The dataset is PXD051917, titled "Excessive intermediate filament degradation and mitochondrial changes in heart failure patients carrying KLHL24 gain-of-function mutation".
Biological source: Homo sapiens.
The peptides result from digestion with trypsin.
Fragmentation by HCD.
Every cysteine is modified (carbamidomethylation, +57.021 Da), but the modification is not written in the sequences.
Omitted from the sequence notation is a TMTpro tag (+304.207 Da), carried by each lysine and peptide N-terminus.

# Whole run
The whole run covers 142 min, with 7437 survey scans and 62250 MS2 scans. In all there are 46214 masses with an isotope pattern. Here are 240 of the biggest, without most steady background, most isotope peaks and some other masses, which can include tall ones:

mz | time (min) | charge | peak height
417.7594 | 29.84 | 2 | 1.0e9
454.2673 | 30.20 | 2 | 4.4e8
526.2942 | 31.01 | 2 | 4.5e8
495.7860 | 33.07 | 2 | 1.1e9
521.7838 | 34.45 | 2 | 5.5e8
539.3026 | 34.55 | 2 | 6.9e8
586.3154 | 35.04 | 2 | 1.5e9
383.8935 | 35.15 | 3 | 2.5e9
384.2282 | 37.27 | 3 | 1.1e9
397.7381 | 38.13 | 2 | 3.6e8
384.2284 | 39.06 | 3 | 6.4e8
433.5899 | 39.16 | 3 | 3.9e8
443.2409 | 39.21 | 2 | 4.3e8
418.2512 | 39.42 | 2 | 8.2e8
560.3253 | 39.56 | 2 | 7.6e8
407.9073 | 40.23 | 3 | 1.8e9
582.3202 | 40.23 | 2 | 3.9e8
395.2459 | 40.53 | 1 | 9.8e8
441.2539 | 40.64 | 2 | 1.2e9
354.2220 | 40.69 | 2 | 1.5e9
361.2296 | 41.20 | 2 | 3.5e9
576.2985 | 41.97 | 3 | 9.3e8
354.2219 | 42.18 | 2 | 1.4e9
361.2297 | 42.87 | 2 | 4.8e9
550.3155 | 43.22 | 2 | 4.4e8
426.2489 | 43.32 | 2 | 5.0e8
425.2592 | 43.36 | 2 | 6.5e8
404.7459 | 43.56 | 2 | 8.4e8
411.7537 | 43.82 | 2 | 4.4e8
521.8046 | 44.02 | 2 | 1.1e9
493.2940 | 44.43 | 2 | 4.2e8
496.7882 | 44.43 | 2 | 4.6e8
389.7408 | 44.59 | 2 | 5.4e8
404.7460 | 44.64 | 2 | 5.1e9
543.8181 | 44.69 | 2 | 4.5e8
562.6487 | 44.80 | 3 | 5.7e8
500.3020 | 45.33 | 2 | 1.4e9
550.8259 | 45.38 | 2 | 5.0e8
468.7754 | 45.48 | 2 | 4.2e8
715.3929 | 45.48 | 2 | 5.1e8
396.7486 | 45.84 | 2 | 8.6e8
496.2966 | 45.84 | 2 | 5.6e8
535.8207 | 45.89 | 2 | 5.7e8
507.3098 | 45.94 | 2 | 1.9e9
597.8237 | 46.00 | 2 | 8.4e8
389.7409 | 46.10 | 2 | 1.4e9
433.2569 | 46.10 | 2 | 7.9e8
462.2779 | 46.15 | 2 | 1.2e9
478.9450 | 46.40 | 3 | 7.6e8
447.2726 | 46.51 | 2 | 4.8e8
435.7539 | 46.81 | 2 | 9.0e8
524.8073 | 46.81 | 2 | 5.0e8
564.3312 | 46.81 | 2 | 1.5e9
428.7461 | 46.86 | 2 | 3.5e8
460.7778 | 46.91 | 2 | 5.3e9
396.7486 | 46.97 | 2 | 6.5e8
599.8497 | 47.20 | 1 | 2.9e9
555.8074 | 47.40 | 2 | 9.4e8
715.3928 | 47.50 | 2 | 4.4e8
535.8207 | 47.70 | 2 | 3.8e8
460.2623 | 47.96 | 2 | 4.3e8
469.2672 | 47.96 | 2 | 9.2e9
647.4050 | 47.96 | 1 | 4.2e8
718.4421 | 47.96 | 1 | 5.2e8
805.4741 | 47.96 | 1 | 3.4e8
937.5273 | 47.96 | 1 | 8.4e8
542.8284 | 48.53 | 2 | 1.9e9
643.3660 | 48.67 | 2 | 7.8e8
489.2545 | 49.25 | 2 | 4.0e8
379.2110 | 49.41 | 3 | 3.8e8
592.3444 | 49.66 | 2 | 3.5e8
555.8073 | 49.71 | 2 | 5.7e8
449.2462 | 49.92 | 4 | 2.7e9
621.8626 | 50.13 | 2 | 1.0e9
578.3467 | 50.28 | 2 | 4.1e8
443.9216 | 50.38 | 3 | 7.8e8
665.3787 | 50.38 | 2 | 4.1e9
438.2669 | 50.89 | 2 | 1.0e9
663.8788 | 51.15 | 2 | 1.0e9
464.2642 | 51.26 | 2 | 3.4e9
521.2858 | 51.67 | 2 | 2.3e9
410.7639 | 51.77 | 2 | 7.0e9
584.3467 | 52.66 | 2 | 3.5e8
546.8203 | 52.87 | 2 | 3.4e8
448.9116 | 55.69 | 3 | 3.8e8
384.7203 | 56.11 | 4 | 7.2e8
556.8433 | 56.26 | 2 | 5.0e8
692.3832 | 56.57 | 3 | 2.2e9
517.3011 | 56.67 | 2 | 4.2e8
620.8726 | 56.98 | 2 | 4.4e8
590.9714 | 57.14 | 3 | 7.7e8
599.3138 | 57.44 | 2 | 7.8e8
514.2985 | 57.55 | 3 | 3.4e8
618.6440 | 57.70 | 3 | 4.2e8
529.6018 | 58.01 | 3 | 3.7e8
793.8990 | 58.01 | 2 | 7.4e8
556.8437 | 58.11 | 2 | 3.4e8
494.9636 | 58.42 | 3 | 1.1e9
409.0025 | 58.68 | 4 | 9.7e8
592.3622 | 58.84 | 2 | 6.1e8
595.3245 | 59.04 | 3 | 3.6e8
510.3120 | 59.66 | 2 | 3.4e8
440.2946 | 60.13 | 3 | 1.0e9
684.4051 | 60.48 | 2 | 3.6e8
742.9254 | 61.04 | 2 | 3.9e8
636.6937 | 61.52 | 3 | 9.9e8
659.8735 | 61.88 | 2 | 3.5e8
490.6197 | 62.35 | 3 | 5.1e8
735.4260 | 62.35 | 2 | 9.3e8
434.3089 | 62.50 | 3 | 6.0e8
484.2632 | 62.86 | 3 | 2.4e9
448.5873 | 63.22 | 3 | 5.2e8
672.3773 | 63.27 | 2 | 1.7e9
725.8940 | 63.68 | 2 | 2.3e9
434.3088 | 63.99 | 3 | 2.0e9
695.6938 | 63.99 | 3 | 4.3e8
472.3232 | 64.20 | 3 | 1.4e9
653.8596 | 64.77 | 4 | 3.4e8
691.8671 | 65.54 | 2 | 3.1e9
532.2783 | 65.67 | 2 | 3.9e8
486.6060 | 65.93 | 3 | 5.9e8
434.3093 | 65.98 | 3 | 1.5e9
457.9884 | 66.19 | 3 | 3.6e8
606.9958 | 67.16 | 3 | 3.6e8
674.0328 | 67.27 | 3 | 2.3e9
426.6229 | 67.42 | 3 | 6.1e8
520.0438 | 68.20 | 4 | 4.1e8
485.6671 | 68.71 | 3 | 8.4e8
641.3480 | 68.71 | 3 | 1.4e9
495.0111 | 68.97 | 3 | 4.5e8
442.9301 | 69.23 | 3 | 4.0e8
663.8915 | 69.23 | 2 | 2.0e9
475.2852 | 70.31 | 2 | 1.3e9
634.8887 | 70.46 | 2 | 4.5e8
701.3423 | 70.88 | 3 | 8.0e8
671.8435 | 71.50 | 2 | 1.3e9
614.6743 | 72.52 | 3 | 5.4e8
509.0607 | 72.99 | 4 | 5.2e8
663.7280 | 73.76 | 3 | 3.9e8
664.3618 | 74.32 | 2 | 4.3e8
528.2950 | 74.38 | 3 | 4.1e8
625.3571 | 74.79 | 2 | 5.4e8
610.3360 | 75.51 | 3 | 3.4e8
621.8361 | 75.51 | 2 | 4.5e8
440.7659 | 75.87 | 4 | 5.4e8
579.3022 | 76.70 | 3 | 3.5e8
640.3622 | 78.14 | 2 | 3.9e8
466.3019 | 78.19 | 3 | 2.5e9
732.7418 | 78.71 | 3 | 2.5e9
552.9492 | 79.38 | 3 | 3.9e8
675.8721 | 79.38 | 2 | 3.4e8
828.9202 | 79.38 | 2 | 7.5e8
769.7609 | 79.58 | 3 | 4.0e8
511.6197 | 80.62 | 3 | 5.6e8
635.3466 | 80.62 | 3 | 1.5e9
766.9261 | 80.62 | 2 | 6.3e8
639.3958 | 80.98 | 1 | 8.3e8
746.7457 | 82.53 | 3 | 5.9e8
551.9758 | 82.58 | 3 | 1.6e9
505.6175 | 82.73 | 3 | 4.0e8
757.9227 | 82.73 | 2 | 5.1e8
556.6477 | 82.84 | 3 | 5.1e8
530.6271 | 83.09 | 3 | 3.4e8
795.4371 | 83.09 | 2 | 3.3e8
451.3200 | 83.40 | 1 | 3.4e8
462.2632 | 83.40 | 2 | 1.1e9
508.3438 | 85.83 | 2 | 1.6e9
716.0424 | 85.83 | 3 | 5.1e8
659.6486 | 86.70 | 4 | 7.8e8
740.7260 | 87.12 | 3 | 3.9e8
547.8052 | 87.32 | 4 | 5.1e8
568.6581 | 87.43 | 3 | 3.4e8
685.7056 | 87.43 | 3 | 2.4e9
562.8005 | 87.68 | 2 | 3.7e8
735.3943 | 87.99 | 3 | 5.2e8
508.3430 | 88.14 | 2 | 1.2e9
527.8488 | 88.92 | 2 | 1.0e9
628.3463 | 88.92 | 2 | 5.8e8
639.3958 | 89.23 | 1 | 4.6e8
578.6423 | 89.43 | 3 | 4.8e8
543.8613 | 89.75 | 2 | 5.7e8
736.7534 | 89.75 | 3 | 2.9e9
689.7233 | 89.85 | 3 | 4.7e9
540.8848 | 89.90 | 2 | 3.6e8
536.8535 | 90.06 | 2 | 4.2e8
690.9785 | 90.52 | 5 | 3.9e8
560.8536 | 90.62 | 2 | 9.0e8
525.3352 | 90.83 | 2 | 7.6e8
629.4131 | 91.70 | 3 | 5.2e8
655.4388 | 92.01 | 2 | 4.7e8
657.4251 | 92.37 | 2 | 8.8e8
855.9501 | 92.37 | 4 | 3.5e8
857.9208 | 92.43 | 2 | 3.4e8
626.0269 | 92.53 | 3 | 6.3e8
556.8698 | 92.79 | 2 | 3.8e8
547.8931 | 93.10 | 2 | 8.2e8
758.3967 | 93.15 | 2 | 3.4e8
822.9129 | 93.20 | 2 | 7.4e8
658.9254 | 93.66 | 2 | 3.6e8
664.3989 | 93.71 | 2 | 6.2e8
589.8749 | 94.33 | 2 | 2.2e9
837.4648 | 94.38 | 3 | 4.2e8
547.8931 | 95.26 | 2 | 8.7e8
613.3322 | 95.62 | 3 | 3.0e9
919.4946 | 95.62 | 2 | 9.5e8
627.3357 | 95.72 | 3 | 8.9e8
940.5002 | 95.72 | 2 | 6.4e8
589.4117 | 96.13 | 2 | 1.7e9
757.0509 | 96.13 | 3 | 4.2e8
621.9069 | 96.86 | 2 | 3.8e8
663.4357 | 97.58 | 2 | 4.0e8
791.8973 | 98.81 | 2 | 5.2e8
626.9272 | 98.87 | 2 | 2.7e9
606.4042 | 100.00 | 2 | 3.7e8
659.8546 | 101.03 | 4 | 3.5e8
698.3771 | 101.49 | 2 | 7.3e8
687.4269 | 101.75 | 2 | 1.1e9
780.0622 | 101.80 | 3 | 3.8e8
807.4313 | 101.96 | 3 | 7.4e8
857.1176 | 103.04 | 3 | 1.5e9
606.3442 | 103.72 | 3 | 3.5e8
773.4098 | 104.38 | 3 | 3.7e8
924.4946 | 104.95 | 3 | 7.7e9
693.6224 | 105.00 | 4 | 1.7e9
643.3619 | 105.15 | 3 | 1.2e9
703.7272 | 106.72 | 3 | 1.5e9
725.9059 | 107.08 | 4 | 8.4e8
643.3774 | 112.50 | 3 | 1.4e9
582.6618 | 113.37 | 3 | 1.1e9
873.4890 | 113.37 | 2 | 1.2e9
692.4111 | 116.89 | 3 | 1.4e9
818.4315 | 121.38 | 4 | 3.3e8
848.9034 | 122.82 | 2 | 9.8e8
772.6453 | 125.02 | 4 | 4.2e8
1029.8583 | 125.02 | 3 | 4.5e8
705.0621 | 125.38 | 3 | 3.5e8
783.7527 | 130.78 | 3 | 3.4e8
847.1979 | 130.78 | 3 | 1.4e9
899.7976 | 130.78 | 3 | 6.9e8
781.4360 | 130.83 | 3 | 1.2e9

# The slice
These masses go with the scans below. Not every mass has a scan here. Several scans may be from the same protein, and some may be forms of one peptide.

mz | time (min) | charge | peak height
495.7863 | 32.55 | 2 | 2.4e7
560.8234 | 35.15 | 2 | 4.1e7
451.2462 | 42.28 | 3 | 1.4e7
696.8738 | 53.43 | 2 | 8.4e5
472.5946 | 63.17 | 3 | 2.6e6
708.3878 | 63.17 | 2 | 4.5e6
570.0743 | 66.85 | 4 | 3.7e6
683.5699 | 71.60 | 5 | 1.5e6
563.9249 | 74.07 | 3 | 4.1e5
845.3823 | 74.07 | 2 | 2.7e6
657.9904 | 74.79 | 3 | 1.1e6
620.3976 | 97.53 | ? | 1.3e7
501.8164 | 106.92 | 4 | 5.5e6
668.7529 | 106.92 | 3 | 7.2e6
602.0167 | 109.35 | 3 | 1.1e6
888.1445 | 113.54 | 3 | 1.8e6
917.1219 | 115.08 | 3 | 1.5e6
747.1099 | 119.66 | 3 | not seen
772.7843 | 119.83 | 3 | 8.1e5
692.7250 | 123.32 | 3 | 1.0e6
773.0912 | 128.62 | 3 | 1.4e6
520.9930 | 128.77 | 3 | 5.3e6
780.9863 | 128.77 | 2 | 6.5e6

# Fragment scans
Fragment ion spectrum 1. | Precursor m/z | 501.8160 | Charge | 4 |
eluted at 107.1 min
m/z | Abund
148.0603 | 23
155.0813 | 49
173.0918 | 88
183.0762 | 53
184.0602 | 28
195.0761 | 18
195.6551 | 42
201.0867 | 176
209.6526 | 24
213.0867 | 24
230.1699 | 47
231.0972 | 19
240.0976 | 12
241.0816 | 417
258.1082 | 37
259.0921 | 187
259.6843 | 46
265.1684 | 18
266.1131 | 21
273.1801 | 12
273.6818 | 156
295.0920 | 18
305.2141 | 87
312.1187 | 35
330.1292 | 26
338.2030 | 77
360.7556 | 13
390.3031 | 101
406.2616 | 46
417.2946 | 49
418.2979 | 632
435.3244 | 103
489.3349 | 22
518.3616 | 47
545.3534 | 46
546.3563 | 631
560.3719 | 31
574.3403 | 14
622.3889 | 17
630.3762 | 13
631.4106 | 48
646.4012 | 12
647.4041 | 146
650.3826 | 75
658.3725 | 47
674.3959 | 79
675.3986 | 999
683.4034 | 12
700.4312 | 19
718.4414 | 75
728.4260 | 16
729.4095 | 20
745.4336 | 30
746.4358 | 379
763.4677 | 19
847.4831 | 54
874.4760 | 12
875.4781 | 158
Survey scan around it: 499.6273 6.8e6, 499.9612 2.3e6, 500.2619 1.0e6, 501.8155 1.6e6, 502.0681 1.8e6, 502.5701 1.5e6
Assignment: IAAAILNTPDLRK (95%)
Protein: Aspartate aminotransferase, mitochondrial (GOT2, P00505)
Ion assignments: 305.2141 [whole tag], 360.7556 [y3^2], 390.3031 [a1], 418.2979 [b1], 489.3349 [b2], 560.3719 [b3], 574.3403 [y7^2], 631.4106 [b4]

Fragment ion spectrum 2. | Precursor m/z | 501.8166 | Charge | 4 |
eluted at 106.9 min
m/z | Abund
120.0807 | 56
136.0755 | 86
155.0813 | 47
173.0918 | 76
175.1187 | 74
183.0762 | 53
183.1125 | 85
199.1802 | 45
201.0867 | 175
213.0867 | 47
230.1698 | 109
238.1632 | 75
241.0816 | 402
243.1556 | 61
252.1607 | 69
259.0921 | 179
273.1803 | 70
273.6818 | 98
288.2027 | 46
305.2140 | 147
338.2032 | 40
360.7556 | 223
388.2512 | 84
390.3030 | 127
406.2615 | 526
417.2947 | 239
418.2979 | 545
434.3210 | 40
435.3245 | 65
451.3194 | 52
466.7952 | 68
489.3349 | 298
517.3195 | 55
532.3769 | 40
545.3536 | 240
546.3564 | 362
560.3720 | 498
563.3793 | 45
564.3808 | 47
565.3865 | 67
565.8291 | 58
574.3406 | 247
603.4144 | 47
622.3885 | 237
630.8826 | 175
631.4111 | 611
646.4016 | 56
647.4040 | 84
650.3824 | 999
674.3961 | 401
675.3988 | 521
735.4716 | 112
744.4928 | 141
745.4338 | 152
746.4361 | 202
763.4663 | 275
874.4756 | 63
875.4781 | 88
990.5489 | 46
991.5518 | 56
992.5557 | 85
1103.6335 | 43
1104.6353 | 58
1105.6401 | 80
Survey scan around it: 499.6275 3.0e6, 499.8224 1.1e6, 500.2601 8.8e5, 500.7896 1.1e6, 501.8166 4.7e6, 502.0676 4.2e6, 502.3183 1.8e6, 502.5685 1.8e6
Same precursor as scan 1 and at about the same time. The peaks in common include scan 1's b1, b2, b3, b4, y3^2 and y7^2.
Assignment: IAAAILNTPDLRK (99%)
Protein: Aspartate aminotransferase, mitochondrial (GOT2, P00505)
Ion assignments: 305.2140 [whole tag], 360.7556 [y3^2], 390.3030 [a1], 418.2979 [b1], 451.3194 [y1], 466.7952 [y5^2], 489.3349 [b2], 517.3195 [y6^2], 532.3769 [a3], 560.3720 [b3], 565.8291 [y7-NH3^2], 574.3406 [y7^2], 603.4144 [a4], 630.8826 [y8^2], 631.4111 [b4], 744.4928 [b5]

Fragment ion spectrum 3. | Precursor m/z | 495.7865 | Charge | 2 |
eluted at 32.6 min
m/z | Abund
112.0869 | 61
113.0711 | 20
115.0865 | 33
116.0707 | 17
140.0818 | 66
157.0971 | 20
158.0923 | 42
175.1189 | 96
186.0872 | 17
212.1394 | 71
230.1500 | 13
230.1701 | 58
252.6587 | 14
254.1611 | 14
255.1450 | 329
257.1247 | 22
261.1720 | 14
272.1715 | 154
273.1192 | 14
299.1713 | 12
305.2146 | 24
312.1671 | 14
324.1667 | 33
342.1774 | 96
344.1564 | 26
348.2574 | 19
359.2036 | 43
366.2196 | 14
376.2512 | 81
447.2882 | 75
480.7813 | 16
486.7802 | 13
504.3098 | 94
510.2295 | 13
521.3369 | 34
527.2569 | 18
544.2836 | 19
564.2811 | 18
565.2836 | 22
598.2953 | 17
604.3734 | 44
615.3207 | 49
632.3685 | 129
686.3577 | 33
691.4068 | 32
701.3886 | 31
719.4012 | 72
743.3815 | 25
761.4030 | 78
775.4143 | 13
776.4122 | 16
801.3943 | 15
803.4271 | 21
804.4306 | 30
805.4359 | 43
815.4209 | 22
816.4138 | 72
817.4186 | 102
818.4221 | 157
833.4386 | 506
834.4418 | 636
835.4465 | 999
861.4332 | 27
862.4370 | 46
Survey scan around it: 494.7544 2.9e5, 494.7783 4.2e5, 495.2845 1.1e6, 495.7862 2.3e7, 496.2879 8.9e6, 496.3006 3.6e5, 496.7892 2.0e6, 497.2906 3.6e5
Assignment: AAGQSPR (99%)
Protein: Tubulin-folding cofactor B (TBCB, Q99426)
Ion assignments: 112.0869 [R-NH3 immonium], 158.0923 [y1-NH3], 175.1189 [y1], 254.1611 [y2-H2O], 255.1450 [y2-NH3], 257.1247 [internal AGQ], 272.1715 [y2], 273.1192 [internal GQS], 305.2146 [whole tag], 342.1774 [y3-NH3], 344.1564 [internal AGQS], 348.2574 [a1], 359.2036 [y3], 376.2512 [b1], 447.2882 [b2], 486.7802 [prec-H2O^2], 504.3098 [b3], 527.2569 [y5-NH3], 544.2836 [y5], 598.2953 [y6-NH3], 604.3734 [a4], 615.3207 [y6], 632.3685 [b4], 691.4068 [a5], 701.3886 [b5-H2O], 719.4012 [b5]

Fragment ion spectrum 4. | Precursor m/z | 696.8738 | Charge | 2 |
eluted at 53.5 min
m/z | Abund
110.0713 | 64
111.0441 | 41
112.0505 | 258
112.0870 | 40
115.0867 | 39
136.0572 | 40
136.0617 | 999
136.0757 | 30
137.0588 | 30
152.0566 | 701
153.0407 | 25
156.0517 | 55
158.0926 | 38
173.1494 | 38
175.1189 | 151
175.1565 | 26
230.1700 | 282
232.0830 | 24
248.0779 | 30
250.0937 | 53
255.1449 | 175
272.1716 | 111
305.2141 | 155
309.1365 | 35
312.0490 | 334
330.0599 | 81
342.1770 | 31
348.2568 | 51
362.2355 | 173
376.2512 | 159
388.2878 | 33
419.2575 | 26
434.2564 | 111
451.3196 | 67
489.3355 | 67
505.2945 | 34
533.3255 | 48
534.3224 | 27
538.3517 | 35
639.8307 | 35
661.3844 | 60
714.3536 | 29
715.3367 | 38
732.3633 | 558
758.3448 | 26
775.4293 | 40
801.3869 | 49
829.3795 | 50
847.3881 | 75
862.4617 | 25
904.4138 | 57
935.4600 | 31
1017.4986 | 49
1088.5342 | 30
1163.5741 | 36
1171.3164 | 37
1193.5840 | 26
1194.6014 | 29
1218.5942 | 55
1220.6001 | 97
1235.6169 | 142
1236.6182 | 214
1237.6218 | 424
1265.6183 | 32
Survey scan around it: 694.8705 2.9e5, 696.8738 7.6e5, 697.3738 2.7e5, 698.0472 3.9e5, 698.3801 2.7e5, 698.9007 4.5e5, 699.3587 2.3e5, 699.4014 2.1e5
Assignment: AIGN[+0.9840]NSATSPR (99%)
Protein: TGF-beta-activated kinase 1 and MAP3K7-binding protein 2 (TAB2, Q9NYJ8)
Ion assignments: 112.0870 [R-NH3 immonium], 158.0926 [y1-NH3], 175.1189 [y1], 255.1449 [y2-NH3], 272.1716 [y2], 305.2141 [whole tag], 342.1770 [y3-NH3], 348.2568 [a1], 376.2512 [b1], 489.3355 [b2], 661.3844 [b4], 714.3536 [y7-H2O], 715.3367 [y7-NH3], 732.3633 [y7], 775.4293 [b5], 829.3795 [y8-H2O], 847.3881 [y8], 862.4617 [b6], 904.4138 [y9], 1017.4986 [y10]

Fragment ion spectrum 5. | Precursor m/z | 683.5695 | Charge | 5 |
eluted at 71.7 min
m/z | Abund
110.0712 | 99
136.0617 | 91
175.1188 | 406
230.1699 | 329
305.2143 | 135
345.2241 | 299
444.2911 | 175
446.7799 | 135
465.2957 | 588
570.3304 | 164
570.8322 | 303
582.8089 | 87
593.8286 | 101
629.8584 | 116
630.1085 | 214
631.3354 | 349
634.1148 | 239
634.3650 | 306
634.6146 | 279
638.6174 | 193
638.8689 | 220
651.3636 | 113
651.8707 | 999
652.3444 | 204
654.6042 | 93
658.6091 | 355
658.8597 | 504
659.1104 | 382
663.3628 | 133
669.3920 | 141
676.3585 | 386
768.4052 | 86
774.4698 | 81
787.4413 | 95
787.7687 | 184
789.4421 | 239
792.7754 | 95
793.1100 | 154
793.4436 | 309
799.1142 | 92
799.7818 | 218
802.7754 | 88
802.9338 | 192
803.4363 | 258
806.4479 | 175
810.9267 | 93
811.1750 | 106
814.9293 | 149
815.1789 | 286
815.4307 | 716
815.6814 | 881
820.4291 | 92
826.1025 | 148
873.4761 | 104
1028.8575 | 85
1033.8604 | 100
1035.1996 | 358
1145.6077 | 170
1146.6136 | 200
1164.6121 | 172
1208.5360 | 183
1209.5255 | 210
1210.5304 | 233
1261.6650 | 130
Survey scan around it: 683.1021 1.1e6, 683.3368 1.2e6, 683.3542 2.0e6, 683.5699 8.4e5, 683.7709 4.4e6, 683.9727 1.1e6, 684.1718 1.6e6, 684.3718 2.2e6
Assignment: RPQANSVESEQKEEWDKDVAR (60%); alternatively another sequence or form (40%)
Protein: Serine/threonine-protein kinase MARK1 (MARK1, Q9P0L2), if the peptide is right
Ion assignments: 175.1188 [y1], 305.2143 [whole tag], 345.2241 [y3], 446.7799 [y5^2], 593.8286 [b8^2]
Probably mixed in: EGGQLPPGHSVQDGVLR (3+, m/z 684.04): 444.2911 [y4], 676.3585 [b4], 789.4421 [b5], 873.4761 [y8], 1164.6121 [y11], 1261.6650 [y12]

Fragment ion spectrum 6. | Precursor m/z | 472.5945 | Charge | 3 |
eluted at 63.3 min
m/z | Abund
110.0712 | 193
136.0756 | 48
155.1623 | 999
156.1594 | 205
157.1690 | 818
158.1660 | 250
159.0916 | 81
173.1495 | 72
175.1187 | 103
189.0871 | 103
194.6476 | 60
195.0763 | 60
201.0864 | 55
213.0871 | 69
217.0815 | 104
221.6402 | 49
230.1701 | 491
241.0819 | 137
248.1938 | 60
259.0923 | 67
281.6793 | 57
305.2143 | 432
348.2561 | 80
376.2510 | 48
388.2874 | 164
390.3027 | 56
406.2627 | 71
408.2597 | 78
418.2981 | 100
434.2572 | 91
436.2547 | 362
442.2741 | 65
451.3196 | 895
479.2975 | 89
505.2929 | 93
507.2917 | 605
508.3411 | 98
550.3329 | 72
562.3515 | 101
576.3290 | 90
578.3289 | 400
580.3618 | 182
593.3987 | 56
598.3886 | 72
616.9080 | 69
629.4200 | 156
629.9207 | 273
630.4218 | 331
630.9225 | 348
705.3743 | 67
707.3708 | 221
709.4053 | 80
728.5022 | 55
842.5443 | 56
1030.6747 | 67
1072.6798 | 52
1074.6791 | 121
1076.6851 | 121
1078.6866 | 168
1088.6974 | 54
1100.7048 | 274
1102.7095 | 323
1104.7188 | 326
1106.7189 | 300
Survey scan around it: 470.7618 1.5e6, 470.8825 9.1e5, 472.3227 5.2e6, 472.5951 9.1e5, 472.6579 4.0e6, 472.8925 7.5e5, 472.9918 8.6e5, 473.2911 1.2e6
Assignment: MAAEEEK (99%)
Protein: Adenylosuccinate lyase (ADSL, P30566)
Ion assignments: 281.6793 [y2-H2O^2], 305.2143 [whole tag], 408.2597 [a1], 436.2547 [b1], 451.3196 [y1], 479.2975 [a2], 507.2917 [b2], 550.3329 [a3], 562.3515 [y2-H2O], 578.3289 [b3], 580.3618 [y2], 707.3708 [b4], 709.4053 [y3]

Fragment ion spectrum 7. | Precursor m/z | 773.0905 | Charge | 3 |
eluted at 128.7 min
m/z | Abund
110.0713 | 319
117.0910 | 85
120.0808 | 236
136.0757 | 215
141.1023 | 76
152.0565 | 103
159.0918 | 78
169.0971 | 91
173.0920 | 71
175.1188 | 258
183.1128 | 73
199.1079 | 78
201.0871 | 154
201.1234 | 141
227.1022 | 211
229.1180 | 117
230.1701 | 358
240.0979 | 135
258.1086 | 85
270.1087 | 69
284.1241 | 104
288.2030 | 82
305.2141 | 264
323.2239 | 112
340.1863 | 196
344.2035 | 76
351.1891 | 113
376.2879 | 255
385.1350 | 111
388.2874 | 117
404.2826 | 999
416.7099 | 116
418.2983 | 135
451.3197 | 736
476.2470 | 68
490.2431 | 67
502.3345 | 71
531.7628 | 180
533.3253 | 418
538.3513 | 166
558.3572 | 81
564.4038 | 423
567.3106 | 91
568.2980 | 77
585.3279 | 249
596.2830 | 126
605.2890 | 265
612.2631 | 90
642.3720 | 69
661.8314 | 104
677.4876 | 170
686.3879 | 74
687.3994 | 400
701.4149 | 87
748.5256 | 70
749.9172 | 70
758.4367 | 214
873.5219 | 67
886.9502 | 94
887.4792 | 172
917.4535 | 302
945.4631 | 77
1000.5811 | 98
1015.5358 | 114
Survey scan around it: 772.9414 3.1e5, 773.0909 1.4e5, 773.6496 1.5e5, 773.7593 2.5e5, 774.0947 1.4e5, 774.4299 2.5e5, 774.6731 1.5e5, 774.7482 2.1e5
Assignment: LDPGDDISSLQQEITILR (99%)
Protein: Mitogen-activated protein kinase kinase kinase kinase 2 (MAP4K2, Q12851)
Ion assignments: 175.1188 [y1], 288.2030 [y2], 305.2141 [whole tag], 418.2983 [b1], 502.3345 [y4], 533.3253 [b2], 687.3994 [b4], 917.4535 [b6], 1000.5811 [y8]

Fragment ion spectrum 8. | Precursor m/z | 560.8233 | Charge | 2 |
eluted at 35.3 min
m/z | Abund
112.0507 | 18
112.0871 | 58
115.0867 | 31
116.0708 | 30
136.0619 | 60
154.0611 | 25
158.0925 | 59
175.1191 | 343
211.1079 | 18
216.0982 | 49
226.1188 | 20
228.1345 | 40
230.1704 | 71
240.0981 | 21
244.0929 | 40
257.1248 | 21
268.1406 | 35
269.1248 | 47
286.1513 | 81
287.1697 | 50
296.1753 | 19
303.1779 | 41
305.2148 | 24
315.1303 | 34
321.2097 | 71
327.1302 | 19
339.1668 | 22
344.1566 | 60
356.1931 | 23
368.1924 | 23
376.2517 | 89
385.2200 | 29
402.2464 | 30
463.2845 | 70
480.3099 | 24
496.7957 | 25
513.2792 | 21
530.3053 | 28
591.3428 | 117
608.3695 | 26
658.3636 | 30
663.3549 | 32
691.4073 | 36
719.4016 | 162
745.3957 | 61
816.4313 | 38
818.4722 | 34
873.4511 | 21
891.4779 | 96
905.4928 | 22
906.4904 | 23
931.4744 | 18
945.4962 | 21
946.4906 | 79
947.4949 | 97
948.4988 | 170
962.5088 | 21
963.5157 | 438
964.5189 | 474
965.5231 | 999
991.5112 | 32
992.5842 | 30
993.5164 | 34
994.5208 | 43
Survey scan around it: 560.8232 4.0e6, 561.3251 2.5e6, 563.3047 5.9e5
Assignment: ASQQVQR (99%)
Protein: Adenylosuccinate lyase (ADSL, P30566)
Ion assignments: 112.0871 [R-NH3 immonium], 158.0925 [y1-NH3], 175.1191 [y1], 286.1513 [y2-NH3], 303.1779 [y2], 305.2148 [whole tag], 344.1566 [internal SQQ], 356.1931 [internal QQV], 376.2517 [b1], 385.2200 [y3-NH3], 402.2464 [y3], 463.2845 [b2], 513.2792 [y4-NH3], 530.3053 [y4], 591.3428 [b3], 658.3636 [y5], 691.4073 [a4], 719.4016 [b4], 745.3957 [y6], 818.4722 [b5]

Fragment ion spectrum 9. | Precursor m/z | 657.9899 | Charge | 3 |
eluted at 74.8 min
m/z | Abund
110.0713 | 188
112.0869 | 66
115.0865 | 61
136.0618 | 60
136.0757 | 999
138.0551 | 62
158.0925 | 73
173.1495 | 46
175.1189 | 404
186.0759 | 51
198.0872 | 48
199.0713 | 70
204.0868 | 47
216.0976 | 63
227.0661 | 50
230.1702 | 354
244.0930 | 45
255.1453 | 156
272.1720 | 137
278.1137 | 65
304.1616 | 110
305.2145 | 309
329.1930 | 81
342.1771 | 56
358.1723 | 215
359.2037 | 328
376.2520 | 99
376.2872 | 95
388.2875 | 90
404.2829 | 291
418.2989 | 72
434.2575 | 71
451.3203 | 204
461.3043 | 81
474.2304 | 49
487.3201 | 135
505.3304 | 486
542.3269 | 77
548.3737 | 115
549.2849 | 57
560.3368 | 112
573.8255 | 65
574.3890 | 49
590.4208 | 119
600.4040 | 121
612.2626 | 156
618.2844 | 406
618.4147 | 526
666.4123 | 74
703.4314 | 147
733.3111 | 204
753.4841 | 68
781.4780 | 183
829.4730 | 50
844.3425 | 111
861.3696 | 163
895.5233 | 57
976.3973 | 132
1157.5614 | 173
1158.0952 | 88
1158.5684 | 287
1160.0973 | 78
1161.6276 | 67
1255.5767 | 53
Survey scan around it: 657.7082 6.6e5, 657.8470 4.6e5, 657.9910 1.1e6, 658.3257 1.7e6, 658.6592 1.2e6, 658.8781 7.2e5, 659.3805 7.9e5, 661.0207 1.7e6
Assignment: VTLYNTDQDGSDSPR (99%)
Protein: Forkhead box protein J3 (FOXJ3, Q9UPW0)
Ion assignments: 112.0869 [R-NH3 immonium], 136.0757 [Y immonium], 158.0925 [y1-NH3], 175.1189 [y1], 198.0872 [internal NT-H2O], 216.0976 [internal NT], 244.0930 [internal DQ], 255.1453 [y2-NH3], 272.1720 [y2], 278.1137 [internal YN], 305.2145 [whole tag], 342.1771 [y3-NH3], 359.2037 [y3], 376.2872 [a1], 404.2829 [b1], 474.2304 [y4], 487.3201 [b2-H2O], 505.3304 [b2], 590.4208 [a3], 600.4040 [b3-H2O], 618.2844 [y6], 618.4147 [b3], 733.3111 [y7], 753.4841 [a4], 781.4780 [b4], 844.3425 [y8-NH3], 861.3696 [y8], 895.5233 [b5], 976.3973 [y9]

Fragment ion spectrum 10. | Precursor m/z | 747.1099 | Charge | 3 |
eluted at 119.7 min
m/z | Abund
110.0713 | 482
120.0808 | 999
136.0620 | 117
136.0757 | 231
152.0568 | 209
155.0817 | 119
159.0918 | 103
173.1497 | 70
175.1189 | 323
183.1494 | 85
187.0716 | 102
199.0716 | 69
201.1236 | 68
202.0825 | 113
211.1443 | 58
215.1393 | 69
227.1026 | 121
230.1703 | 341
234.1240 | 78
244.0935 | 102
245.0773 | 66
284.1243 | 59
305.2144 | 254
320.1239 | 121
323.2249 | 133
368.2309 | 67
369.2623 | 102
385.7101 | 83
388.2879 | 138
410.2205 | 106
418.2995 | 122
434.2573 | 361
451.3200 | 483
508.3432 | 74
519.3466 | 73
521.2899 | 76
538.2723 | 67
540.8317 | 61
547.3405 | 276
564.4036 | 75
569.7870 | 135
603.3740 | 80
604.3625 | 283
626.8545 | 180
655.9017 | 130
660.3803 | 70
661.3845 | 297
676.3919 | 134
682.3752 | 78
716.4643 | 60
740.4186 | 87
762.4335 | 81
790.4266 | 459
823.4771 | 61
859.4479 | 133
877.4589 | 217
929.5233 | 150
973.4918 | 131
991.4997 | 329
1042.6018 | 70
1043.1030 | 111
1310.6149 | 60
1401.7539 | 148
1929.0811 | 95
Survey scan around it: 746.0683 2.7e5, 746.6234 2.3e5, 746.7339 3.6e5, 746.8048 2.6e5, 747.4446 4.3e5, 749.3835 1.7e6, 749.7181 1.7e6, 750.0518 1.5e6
Assignment: KTPFIDMINSVPLR (90%)
Protein: Non-lysosomal glucosylceramidase (GBA2, Q9HCG7)
Ion assignments: 120.0808 [F immonium], 175.1189 [y1], 305.2144 [whole tag], 368.2309 [y3-NH3], 369.2623 [b1^2], 655.9017 [b6^2], 929.5233 [y8], 1401.7539 [y12]

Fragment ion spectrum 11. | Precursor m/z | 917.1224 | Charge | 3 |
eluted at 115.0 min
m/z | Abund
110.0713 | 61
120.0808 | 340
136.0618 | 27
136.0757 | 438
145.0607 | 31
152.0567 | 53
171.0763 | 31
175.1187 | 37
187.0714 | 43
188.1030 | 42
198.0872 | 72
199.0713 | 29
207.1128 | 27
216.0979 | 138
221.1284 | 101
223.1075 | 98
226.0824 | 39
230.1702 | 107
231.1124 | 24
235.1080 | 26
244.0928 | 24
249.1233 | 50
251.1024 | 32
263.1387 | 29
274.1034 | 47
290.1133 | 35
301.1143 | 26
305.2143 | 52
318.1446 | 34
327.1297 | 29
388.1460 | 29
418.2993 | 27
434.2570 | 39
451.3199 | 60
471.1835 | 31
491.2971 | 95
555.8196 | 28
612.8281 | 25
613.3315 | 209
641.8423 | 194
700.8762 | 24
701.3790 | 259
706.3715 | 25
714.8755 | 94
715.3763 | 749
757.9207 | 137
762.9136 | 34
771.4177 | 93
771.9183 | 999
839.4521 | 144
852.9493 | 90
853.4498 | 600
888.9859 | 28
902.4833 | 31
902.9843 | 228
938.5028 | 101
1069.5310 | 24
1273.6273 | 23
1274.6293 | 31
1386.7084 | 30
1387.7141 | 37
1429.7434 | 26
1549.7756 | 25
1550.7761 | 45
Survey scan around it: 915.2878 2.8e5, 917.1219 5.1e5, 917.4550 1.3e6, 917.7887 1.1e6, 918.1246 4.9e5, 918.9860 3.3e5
Assignment: EKDEDGFLYVAYSGENTFG (99%)
Protein: Gamma-aminobutyric acid receptor-associated protein-like 2 (GABARAPL2, P60520)
Ion assignments: 120.0808 [F immonium], 136.0757 [Y immonium], 145.0607 [internal SG], 187.0714 [internal GE], 188.1030 [internal NT-CO], 198.0872 [internal NT-H2O], 207.1128 [internal AY-CO], 216.0979 [internal NT], 221.1284 [internal TF-CO], 223.1075 [y2], 226.0824 [internal EN-H2O], 231.1124 [internal TF-H2O], 235.1080 [internal AY], 244.0928 [internal EN], 249.1233 [internal TF], 251.1024 [internal YS], 263.1387 [internal YV], 274.1034 [internal SGE], 301.1143 [internal GEN], 305.2143 [whole tag], 388.1460 [internal SGEN], 434.2570 [b1], 491.2971 [b3^2], 555.8196 [b4^2], 613.3315 [b5^2], 641.8423 [b6^2], 706.3715 [b7-H2O^2], 715.3763 [b7^2], 762.9136 [b8-H2O^2], 771.9183 [b8^2], 853.4498 [b9^2], 902.9843 [b10^2], 938.5028 [b11^2], 1429.7434 [b7]

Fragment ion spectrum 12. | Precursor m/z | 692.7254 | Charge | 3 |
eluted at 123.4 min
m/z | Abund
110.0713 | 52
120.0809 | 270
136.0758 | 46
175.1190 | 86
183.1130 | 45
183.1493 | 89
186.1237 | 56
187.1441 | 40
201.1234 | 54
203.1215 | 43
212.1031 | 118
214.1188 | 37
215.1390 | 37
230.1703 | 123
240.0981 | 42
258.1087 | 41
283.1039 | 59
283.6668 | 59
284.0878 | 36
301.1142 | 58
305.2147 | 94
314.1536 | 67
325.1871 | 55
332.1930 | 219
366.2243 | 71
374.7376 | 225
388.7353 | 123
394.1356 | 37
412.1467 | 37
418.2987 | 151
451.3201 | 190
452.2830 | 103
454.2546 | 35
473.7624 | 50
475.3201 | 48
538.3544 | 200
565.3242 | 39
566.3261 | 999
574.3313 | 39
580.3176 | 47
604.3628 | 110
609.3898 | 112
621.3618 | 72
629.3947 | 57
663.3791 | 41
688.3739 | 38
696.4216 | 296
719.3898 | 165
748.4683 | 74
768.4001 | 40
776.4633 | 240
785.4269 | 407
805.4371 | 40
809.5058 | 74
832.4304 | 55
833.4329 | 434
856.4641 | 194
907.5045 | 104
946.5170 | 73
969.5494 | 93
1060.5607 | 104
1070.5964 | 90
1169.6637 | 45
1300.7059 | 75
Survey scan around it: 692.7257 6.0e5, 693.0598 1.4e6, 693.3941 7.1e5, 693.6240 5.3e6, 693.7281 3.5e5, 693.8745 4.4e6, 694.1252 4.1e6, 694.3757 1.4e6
Assignment: FNPIMVTLAPNIQTGR (99%)
Protein: TGF-beta-activated kinase 1 and MAP3K7-binding protein 2 (TAB2, Q9NYJ8)
Ion assignments: 120.0809 [F immonium], 175.1190 [y1], 305.2147 [whole tag], 325.1871 [internal NPI], 452.2830 [b1], 566.3261 [b2], 574.3313 [y5], 663.3791 [b3], 688.3739 [y6], 748.4683 [a4], 768.4001 [y7-NH3], 776.4633 [b4], 785.4269 [y7], 856.4641 [y8], 907.5045 [b5], 969.5494 [y9], 1070.5964 [y10], 1169.6637 [y11], 1300.7059 [y12]
Probably mixed in: LGEDNINVVEGNEQFISASK (4+, m/z 693.62): 451.3201 [y1], 475.3201 [b2], 538.3544 [y2], 604.3628 [b3], 609.3898 [y3], 696.4216 [y4], 719.3898 [b4], 809.5058 [y5], 833.4329 [b5], 946.5170 [b6], 1060.5607 [b7]

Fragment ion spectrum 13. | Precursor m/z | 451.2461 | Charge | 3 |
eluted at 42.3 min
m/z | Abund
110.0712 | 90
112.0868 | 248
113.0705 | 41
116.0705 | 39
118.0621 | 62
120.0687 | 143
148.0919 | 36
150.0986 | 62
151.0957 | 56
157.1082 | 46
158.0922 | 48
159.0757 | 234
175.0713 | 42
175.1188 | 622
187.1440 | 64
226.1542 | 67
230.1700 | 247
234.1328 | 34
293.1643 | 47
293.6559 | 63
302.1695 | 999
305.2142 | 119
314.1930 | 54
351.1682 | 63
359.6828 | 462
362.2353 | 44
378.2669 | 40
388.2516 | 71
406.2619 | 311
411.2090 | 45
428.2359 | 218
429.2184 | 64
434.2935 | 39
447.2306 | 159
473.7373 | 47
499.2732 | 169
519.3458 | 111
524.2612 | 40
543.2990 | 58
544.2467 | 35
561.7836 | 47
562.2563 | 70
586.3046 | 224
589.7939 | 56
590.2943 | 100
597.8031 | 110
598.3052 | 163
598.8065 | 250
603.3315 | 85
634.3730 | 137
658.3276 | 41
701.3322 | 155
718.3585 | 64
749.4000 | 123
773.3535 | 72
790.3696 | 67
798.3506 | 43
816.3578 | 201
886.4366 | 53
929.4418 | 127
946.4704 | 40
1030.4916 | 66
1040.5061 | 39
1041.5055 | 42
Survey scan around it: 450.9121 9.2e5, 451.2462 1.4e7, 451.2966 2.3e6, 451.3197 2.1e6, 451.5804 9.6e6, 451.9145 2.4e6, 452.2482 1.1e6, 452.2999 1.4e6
Assignment: TLDDSANRR (99%)
Protein: Adenylosuccinate lyase (ADSL, P30566)
Ion assignments: 112.0868 [R-NH3 immonium], 157.1082 [y1-H2O], 158.0922 [y1-NH3], 159.0757 [internal SA], 175.1188 [y1], 293.1643 [y5-H2O^2], 293.6559 [y5-NH3^2], 302.1695 [y5^2], 305.2142 [whole tag], 314.1930 [y2-NH3], 351.1682 [y6-NH3^2], 359.6828 [y6^2], 378.2669 [a1], 406.2619 [b1], 428.2359 [y3-NH3], 429.2184 [internal SANR], 473.7373 [y8^2], 499.2732 [y4-NH3], 519.3458 [b2], 586.3046 [y5-NH3], 603.3315 [y5], 634.3730 [b3], 701.3322 [y6-NH3], 718.3585 [y6], 749.4000 [b4], 816.3578 [y7-NH3], 929.4418 [y8-NH3], 946.4704 [y8]

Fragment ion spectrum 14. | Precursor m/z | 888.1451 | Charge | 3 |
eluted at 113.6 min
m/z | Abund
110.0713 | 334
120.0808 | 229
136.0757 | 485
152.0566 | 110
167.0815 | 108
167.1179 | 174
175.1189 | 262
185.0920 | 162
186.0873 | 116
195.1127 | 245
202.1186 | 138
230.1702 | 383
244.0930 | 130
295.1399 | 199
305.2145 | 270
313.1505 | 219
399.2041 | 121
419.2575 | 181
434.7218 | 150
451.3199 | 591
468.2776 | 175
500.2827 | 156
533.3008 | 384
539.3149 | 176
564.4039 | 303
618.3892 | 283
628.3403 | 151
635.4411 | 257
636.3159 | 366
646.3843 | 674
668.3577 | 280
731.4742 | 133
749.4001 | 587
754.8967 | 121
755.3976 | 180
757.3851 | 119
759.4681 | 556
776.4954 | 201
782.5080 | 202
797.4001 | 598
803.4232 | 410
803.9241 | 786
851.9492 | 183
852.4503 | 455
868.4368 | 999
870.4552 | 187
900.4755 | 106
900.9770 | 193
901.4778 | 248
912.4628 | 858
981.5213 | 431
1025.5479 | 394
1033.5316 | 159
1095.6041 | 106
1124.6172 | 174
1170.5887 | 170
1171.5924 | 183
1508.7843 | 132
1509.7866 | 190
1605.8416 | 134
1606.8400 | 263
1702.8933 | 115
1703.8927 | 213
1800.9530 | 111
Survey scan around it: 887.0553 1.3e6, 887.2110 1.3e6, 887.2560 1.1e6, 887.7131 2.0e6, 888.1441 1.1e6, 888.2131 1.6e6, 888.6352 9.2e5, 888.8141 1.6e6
Assignment: ESDIYIVANEEGQQFALK (99%)
Protein: Serine/threonine-protein kinase RIO2 (RIOK2, Q9BVS4)
Ion assignments: 120.0808 [F immonium], 136.0757 [Y immonium], 305.2145 [whole tag], 451.3199 [y1], 564.4039 [y2], 635.4411 [y3], 636.3159 [b3], 749.4001 [b4], 782.5080 [y4], 912.4628 [b5], 1025.5479 [b6], 1124.6172 [b7]

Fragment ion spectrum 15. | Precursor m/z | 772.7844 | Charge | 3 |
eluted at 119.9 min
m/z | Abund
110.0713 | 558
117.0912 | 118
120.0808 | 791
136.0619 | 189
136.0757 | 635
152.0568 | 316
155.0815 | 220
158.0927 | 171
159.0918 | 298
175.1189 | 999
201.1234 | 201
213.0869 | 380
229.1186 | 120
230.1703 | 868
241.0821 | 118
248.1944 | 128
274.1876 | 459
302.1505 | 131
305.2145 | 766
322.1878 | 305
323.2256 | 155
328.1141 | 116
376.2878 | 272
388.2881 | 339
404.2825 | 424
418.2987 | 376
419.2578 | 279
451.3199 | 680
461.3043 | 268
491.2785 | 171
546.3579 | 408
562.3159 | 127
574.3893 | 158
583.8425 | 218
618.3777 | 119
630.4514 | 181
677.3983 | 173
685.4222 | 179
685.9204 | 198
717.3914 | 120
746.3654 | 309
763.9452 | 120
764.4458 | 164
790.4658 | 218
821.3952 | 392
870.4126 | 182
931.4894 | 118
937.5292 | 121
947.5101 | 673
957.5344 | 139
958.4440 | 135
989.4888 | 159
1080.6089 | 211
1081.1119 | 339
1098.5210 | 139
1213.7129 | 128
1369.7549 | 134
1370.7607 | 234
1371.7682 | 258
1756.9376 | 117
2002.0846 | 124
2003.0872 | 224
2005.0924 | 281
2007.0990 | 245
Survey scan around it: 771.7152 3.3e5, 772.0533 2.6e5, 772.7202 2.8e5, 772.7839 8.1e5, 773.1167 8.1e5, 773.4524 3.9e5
Assignment: VGLTDFKPGYWIGVR (99%)
Protein: Tubulin-folding cofactor B (TBCB, Q99426)
Ion assignments: 120.0808 [F immonium], 136.0757 [Y immonium], 158.0927 [y1-NH3], 159.0918 [W immonium], 175.1189 [y1], 274.1876 [y2], 305.2145 [whole tag], 376.2878 [a1], 404.2825 [b1], 461.3043 [b2], 574.3893 [b3], 685.4222 [b7^2], 685.9204 [b7^2 M+1], 763.9452 [y10^2], 764.4458 [y10^2 M+1], 790.4658 [b5], 937.5292 [b6], 947.5101 [y8]

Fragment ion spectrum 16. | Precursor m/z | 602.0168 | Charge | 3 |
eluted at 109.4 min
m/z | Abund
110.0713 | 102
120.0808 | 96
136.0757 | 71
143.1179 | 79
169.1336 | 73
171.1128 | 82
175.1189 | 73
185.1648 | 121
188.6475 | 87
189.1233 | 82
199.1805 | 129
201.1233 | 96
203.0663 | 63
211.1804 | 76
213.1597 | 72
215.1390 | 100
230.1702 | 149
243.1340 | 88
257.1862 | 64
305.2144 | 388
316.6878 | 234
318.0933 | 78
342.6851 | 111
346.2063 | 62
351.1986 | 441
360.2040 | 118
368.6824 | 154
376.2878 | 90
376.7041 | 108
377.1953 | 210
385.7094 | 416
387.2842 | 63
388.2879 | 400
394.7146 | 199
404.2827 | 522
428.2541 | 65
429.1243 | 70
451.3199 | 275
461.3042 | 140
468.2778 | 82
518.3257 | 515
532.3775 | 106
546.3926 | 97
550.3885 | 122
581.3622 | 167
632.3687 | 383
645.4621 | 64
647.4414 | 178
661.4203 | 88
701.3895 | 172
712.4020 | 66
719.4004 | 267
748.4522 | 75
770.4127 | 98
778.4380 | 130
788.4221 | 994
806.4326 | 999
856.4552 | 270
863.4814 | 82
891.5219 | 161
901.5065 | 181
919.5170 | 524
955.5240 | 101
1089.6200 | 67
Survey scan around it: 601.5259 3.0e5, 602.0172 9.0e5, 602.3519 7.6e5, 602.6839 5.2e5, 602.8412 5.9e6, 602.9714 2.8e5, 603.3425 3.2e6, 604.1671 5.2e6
Assignment: YLMSGVMAPVK (90%)
Protein: Non-lysosomal glucosylceramidase (GBA2, Q9HCG7)
Ion assignments: 136.0757 [Y immonium], 305.2144 [whole tag], 451.3199 [y1], 468.2778 [b1], 532.3775 [y2-H2O], 550.3885 [y2], 581.3622 [b2], 647.4414 [y3], 712.4020 [b3], 856.4552 [b5], 955.5240 [b6]

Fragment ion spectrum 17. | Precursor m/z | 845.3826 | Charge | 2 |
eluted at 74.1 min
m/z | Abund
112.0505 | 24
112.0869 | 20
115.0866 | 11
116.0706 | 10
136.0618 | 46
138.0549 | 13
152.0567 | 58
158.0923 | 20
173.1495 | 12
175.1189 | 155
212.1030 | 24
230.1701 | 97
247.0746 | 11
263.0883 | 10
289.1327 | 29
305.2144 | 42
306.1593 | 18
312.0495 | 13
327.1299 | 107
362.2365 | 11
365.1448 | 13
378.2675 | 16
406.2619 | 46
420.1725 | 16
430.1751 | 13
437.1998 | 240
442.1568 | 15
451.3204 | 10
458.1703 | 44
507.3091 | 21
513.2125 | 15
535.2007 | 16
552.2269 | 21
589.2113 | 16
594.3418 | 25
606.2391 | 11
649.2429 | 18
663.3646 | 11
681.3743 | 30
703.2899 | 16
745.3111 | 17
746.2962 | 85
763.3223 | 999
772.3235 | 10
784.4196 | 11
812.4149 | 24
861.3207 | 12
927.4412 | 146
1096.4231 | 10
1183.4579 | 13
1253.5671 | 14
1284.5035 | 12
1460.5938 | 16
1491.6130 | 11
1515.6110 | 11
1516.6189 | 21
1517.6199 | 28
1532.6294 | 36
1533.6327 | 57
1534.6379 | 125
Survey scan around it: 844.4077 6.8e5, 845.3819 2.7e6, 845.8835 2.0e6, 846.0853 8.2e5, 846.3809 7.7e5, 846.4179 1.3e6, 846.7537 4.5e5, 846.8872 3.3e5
Assignment: TTSSMDPNDMMR (99%)
Protein: Serine/threonine-protein kinase MARK1 (MARK1, Q9P0L2)
Ion assignments: 112.0869 [R-NH3 immonium], 158.0923 [y1-NH3], 175.1189 [y1], 212.1030 [internal PN], 247.0746 [internal MD], 263.0883 [internal MM], 289.1327 [y2-NH3], 305.2144 [whole tag], 306.1593 [y2], 327.1299 [internal DPN], 378.2675 [a1], 406.2619 [b1], 420.1725 [y3-NH3], 437.1998 [y3], 442.1568 [internal DPND], 458.1703 [internal MDPN], 507.3091 [b2], 535.2007 [y4-NH3], 552.2269 [y4], 589.2113 [internal PNDMM], 594.3418 [b3], 649.2429 [y5-NH3], 663.3646 [b4-H2O], 681.3743 [b4], 745.3111 [y6-H2O], 746.2962 [y6-NH3], 763.3223 [y6], 784.4196 [a5], 812.4149 [b5], 861.3207 [y7-NH3], 927.4412 [b6], 1096.4231 [y9], 1183.4579 [y10], 1253.5671 [b9], 1284.5035 [y11]

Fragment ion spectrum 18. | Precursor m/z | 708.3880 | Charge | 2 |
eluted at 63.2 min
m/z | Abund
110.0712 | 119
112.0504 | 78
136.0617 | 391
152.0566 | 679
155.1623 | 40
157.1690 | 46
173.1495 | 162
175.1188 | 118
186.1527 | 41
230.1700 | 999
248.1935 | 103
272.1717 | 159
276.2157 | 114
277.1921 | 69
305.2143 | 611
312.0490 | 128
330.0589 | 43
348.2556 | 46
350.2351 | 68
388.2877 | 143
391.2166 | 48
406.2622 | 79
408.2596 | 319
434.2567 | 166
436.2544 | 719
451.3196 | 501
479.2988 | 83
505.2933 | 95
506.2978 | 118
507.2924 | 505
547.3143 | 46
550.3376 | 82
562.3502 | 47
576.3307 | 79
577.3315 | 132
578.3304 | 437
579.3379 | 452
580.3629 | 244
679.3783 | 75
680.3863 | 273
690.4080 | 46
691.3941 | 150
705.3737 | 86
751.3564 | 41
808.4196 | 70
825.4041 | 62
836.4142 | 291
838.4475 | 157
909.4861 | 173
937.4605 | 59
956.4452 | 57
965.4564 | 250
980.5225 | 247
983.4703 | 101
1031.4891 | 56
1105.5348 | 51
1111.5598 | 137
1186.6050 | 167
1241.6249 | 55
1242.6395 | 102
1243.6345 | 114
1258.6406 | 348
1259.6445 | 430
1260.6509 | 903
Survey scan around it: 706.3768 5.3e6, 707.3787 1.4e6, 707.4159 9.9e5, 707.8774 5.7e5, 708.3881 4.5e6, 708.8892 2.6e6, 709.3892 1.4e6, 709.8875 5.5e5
The same neutral mass as scan 6, at another charge and at about the same time. Recurring here: that scan's b1, b2, b3, y1 and y2.
Assignment: MAAEEEK (98%)
Protein: Adenylosuccinate lyase (ADSL, P30566)
Ion assignments: 305.2143 [whole tag], 408.2596 [a1], 436.2544 [b1], 451.3196 [y1], 479.2988 [a2], 507.2924 [b2], 550.3376 [a3], 562.3502 [y2-H2O], 578.3304 [b3], 580.3629 [y2], 691.3941 [y3-H2O], 808.4196 [a5], 836.4142 [b5], 838.4475 [y4], 909.4861 [y5], 937.4605 [a6], 965.4564 [b6], 980.5225 [y6]

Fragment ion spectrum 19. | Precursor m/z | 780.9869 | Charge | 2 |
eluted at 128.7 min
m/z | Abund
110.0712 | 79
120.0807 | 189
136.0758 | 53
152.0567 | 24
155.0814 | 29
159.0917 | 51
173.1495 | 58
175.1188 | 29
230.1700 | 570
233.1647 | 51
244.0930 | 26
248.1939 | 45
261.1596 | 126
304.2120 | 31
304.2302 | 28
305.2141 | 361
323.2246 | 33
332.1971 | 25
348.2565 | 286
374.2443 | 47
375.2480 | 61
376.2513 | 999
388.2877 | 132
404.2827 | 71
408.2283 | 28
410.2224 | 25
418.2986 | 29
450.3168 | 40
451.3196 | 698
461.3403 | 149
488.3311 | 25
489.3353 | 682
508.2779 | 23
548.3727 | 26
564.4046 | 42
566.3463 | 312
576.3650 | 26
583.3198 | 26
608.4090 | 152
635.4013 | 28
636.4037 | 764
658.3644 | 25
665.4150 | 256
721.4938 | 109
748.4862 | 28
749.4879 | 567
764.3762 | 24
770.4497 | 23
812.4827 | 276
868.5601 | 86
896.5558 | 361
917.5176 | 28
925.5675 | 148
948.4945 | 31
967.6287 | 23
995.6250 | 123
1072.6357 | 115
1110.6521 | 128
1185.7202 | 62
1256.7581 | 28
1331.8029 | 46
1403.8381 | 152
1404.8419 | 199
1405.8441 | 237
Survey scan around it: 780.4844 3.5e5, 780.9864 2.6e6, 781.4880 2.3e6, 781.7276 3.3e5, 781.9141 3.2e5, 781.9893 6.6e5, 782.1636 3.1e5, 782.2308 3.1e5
Assignment: AIFLFVDK (99%)
Protein: Gamma-aminobutyric acid receptor-associated protein-like 2 (GABARAPL2, P60520)
Ion assignments: 120.0807 [F immonium], 233.1647 [internal IF-CO], 261.1596 [internal IF], 305.2141 [whole tag], 348.2565 [a1], 374.2443 [internal IFL], 376.2513 [b1], 408.2283 [internal FLF], 451.3196 [y1], 461.3403 [a2], 489.3353 [b2], 566.3463 [y2], 608.4090 [a3], 636.4037 [b3], 665.4150 [y3], 721.4938 [a4], 749.4879 [b4], 812.4827 [y4], 868.5601 [a5], 896.5558 [b5], 925.5675 [y5], 967.6287 [a6], 995.6250 [b6], 1072.6357 [y6], 1110.6521 [b7], 1185.7202 [y7]

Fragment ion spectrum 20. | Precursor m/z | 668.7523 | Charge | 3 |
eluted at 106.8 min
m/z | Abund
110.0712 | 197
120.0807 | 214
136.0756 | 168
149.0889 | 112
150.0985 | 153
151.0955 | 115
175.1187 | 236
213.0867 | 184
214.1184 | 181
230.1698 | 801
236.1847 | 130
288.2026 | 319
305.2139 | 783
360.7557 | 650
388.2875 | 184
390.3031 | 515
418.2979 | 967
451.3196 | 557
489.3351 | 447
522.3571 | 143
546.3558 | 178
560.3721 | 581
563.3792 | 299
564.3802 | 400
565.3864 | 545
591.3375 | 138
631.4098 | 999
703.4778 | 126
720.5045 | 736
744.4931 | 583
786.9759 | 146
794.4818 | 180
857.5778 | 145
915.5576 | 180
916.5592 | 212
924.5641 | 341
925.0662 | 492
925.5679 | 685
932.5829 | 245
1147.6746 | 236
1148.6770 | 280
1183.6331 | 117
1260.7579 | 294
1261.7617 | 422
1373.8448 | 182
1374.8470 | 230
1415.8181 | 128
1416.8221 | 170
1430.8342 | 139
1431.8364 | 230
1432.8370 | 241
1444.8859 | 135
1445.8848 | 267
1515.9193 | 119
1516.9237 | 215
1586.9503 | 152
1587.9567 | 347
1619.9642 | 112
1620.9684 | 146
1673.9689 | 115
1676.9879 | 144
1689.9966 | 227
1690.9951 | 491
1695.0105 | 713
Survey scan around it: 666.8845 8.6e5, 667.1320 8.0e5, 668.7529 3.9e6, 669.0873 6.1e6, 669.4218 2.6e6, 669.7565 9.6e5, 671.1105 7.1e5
The same neutral mass as scan 1, in a different charge state and at about the same time. The peaks in common include that scan's b1, b2, b3, b4 and y3^2.
Assignment: IAAAILNTPDLRK (99%)
Protein: Aspartate aminotransferase, mitochondrial (GOT2, P00505)
Ion assignments: 214.1184 [internal AAA], 305.2139 [whole tag], 360.7557 [y3^2], 390.3031 [a1], 418.2979 [b1], 451.3196 [y1], 489.3351 [b2], 560.3721 [b3], 631.4098 [b4], 703.4778 [y3-NH3], 720.5045 [y3], 744.4931 [b5], 857.5778 [b6], 915.5576 [y5-NH3], 932.5829 [y5], 1147.6746 [y7], 1148.6770 [y7 M+1], 1260.7579 [y8], 1261.7617 [y8 M+1], 1373.8448 [y9], 1374.8470 [y9 M+1], 1444.8859 [y10], 1515.9193 [y11], 1516.9237 [y11 M+1], 1586.9503 [y12]

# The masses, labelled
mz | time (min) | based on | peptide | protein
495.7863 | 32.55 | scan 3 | AAGQSPR | TBCB
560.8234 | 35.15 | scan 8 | ASQQVQR | ADSL
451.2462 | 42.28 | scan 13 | TLDDSANRR | ADSL
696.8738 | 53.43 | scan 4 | AIGN[+0.9840]NSATSPR | TAB2
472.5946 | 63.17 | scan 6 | MAAEEEK | ADSL
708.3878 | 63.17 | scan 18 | MAAEEEK | ADSL
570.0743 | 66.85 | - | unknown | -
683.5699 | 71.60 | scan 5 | RPQANSVESEQKEEWDKDVAR (uncertain) | MARK1, if the peptide is right
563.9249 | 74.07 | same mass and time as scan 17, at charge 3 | TTSSMDPNDMMR | MARK1
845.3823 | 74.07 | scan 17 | TTSSMDPNDMMR | MARK1
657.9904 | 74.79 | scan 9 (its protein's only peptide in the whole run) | VTLYNTDQDGSDSPR | FOXJ3 (rests on one peptide)
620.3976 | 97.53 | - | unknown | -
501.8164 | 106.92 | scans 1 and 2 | IAAAILNTPDLRK | GOT2
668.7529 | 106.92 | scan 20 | IAAAILNTPDLRK | GOT2
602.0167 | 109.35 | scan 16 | YLMSGVMAPVK | GBA2
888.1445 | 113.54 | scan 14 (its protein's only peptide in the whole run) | ESDIYIVANEEGQQFALK | RIOK2 (rests on one peptide)
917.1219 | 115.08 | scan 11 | EKDEDGFLYVAYSGENTFG | GABARAPL2
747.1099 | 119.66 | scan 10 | KTPFIDMINSVPLR | GBA2
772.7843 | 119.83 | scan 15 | VGLTDFKPGYWIGVR | TBCB
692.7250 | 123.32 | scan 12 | FNPIMVTLAPNIQTGR | TAB2
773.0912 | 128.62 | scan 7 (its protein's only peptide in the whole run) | LDPGDDISSLQQEITILR | MAP4K2 (rests on one peptide)
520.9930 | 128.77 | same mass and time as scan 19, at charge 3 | AIFLFVDK | GABARAPL2
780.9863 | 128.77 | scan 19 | AIFLFVDK | GABARAPL2

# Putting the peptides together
- Scans 3 and 15: 2 peptides of Tubulin-folding cofactor B (TBCB, Q99426). These scans cover residues 169-175 and 182-196 of its 244 residues.
- Scans 4 and 12: 2 peptides of TGF-beta-activated kinase 1 and MAP3K7-binding protein 2 (TAB2, Q9NYJ8). These scans cover residues 174-189 and 442-452 of its 693 residues.
- Scans 6, 8, 13 and 18: 3 peptides of Adenylosuccinate lyase (ADSL, P30566). These scans cover residues 76-82, 330-338 and 453-459 of its 484 residues.
- Scans 10 and 16: 2 peptides of Non-lysosomal glucosylceramidase (GBA2, Q9HCG7). These scans cover residues 134-147 and 576-586 of its 927 residues.
- Scans 11 and 19: 2 peptides of Gamma-aminobutyric acid receptor-associated protein-like 2 (GABARAPL2, P60520). These scans cover residues 75-82 and 98-116 of its 117 residues.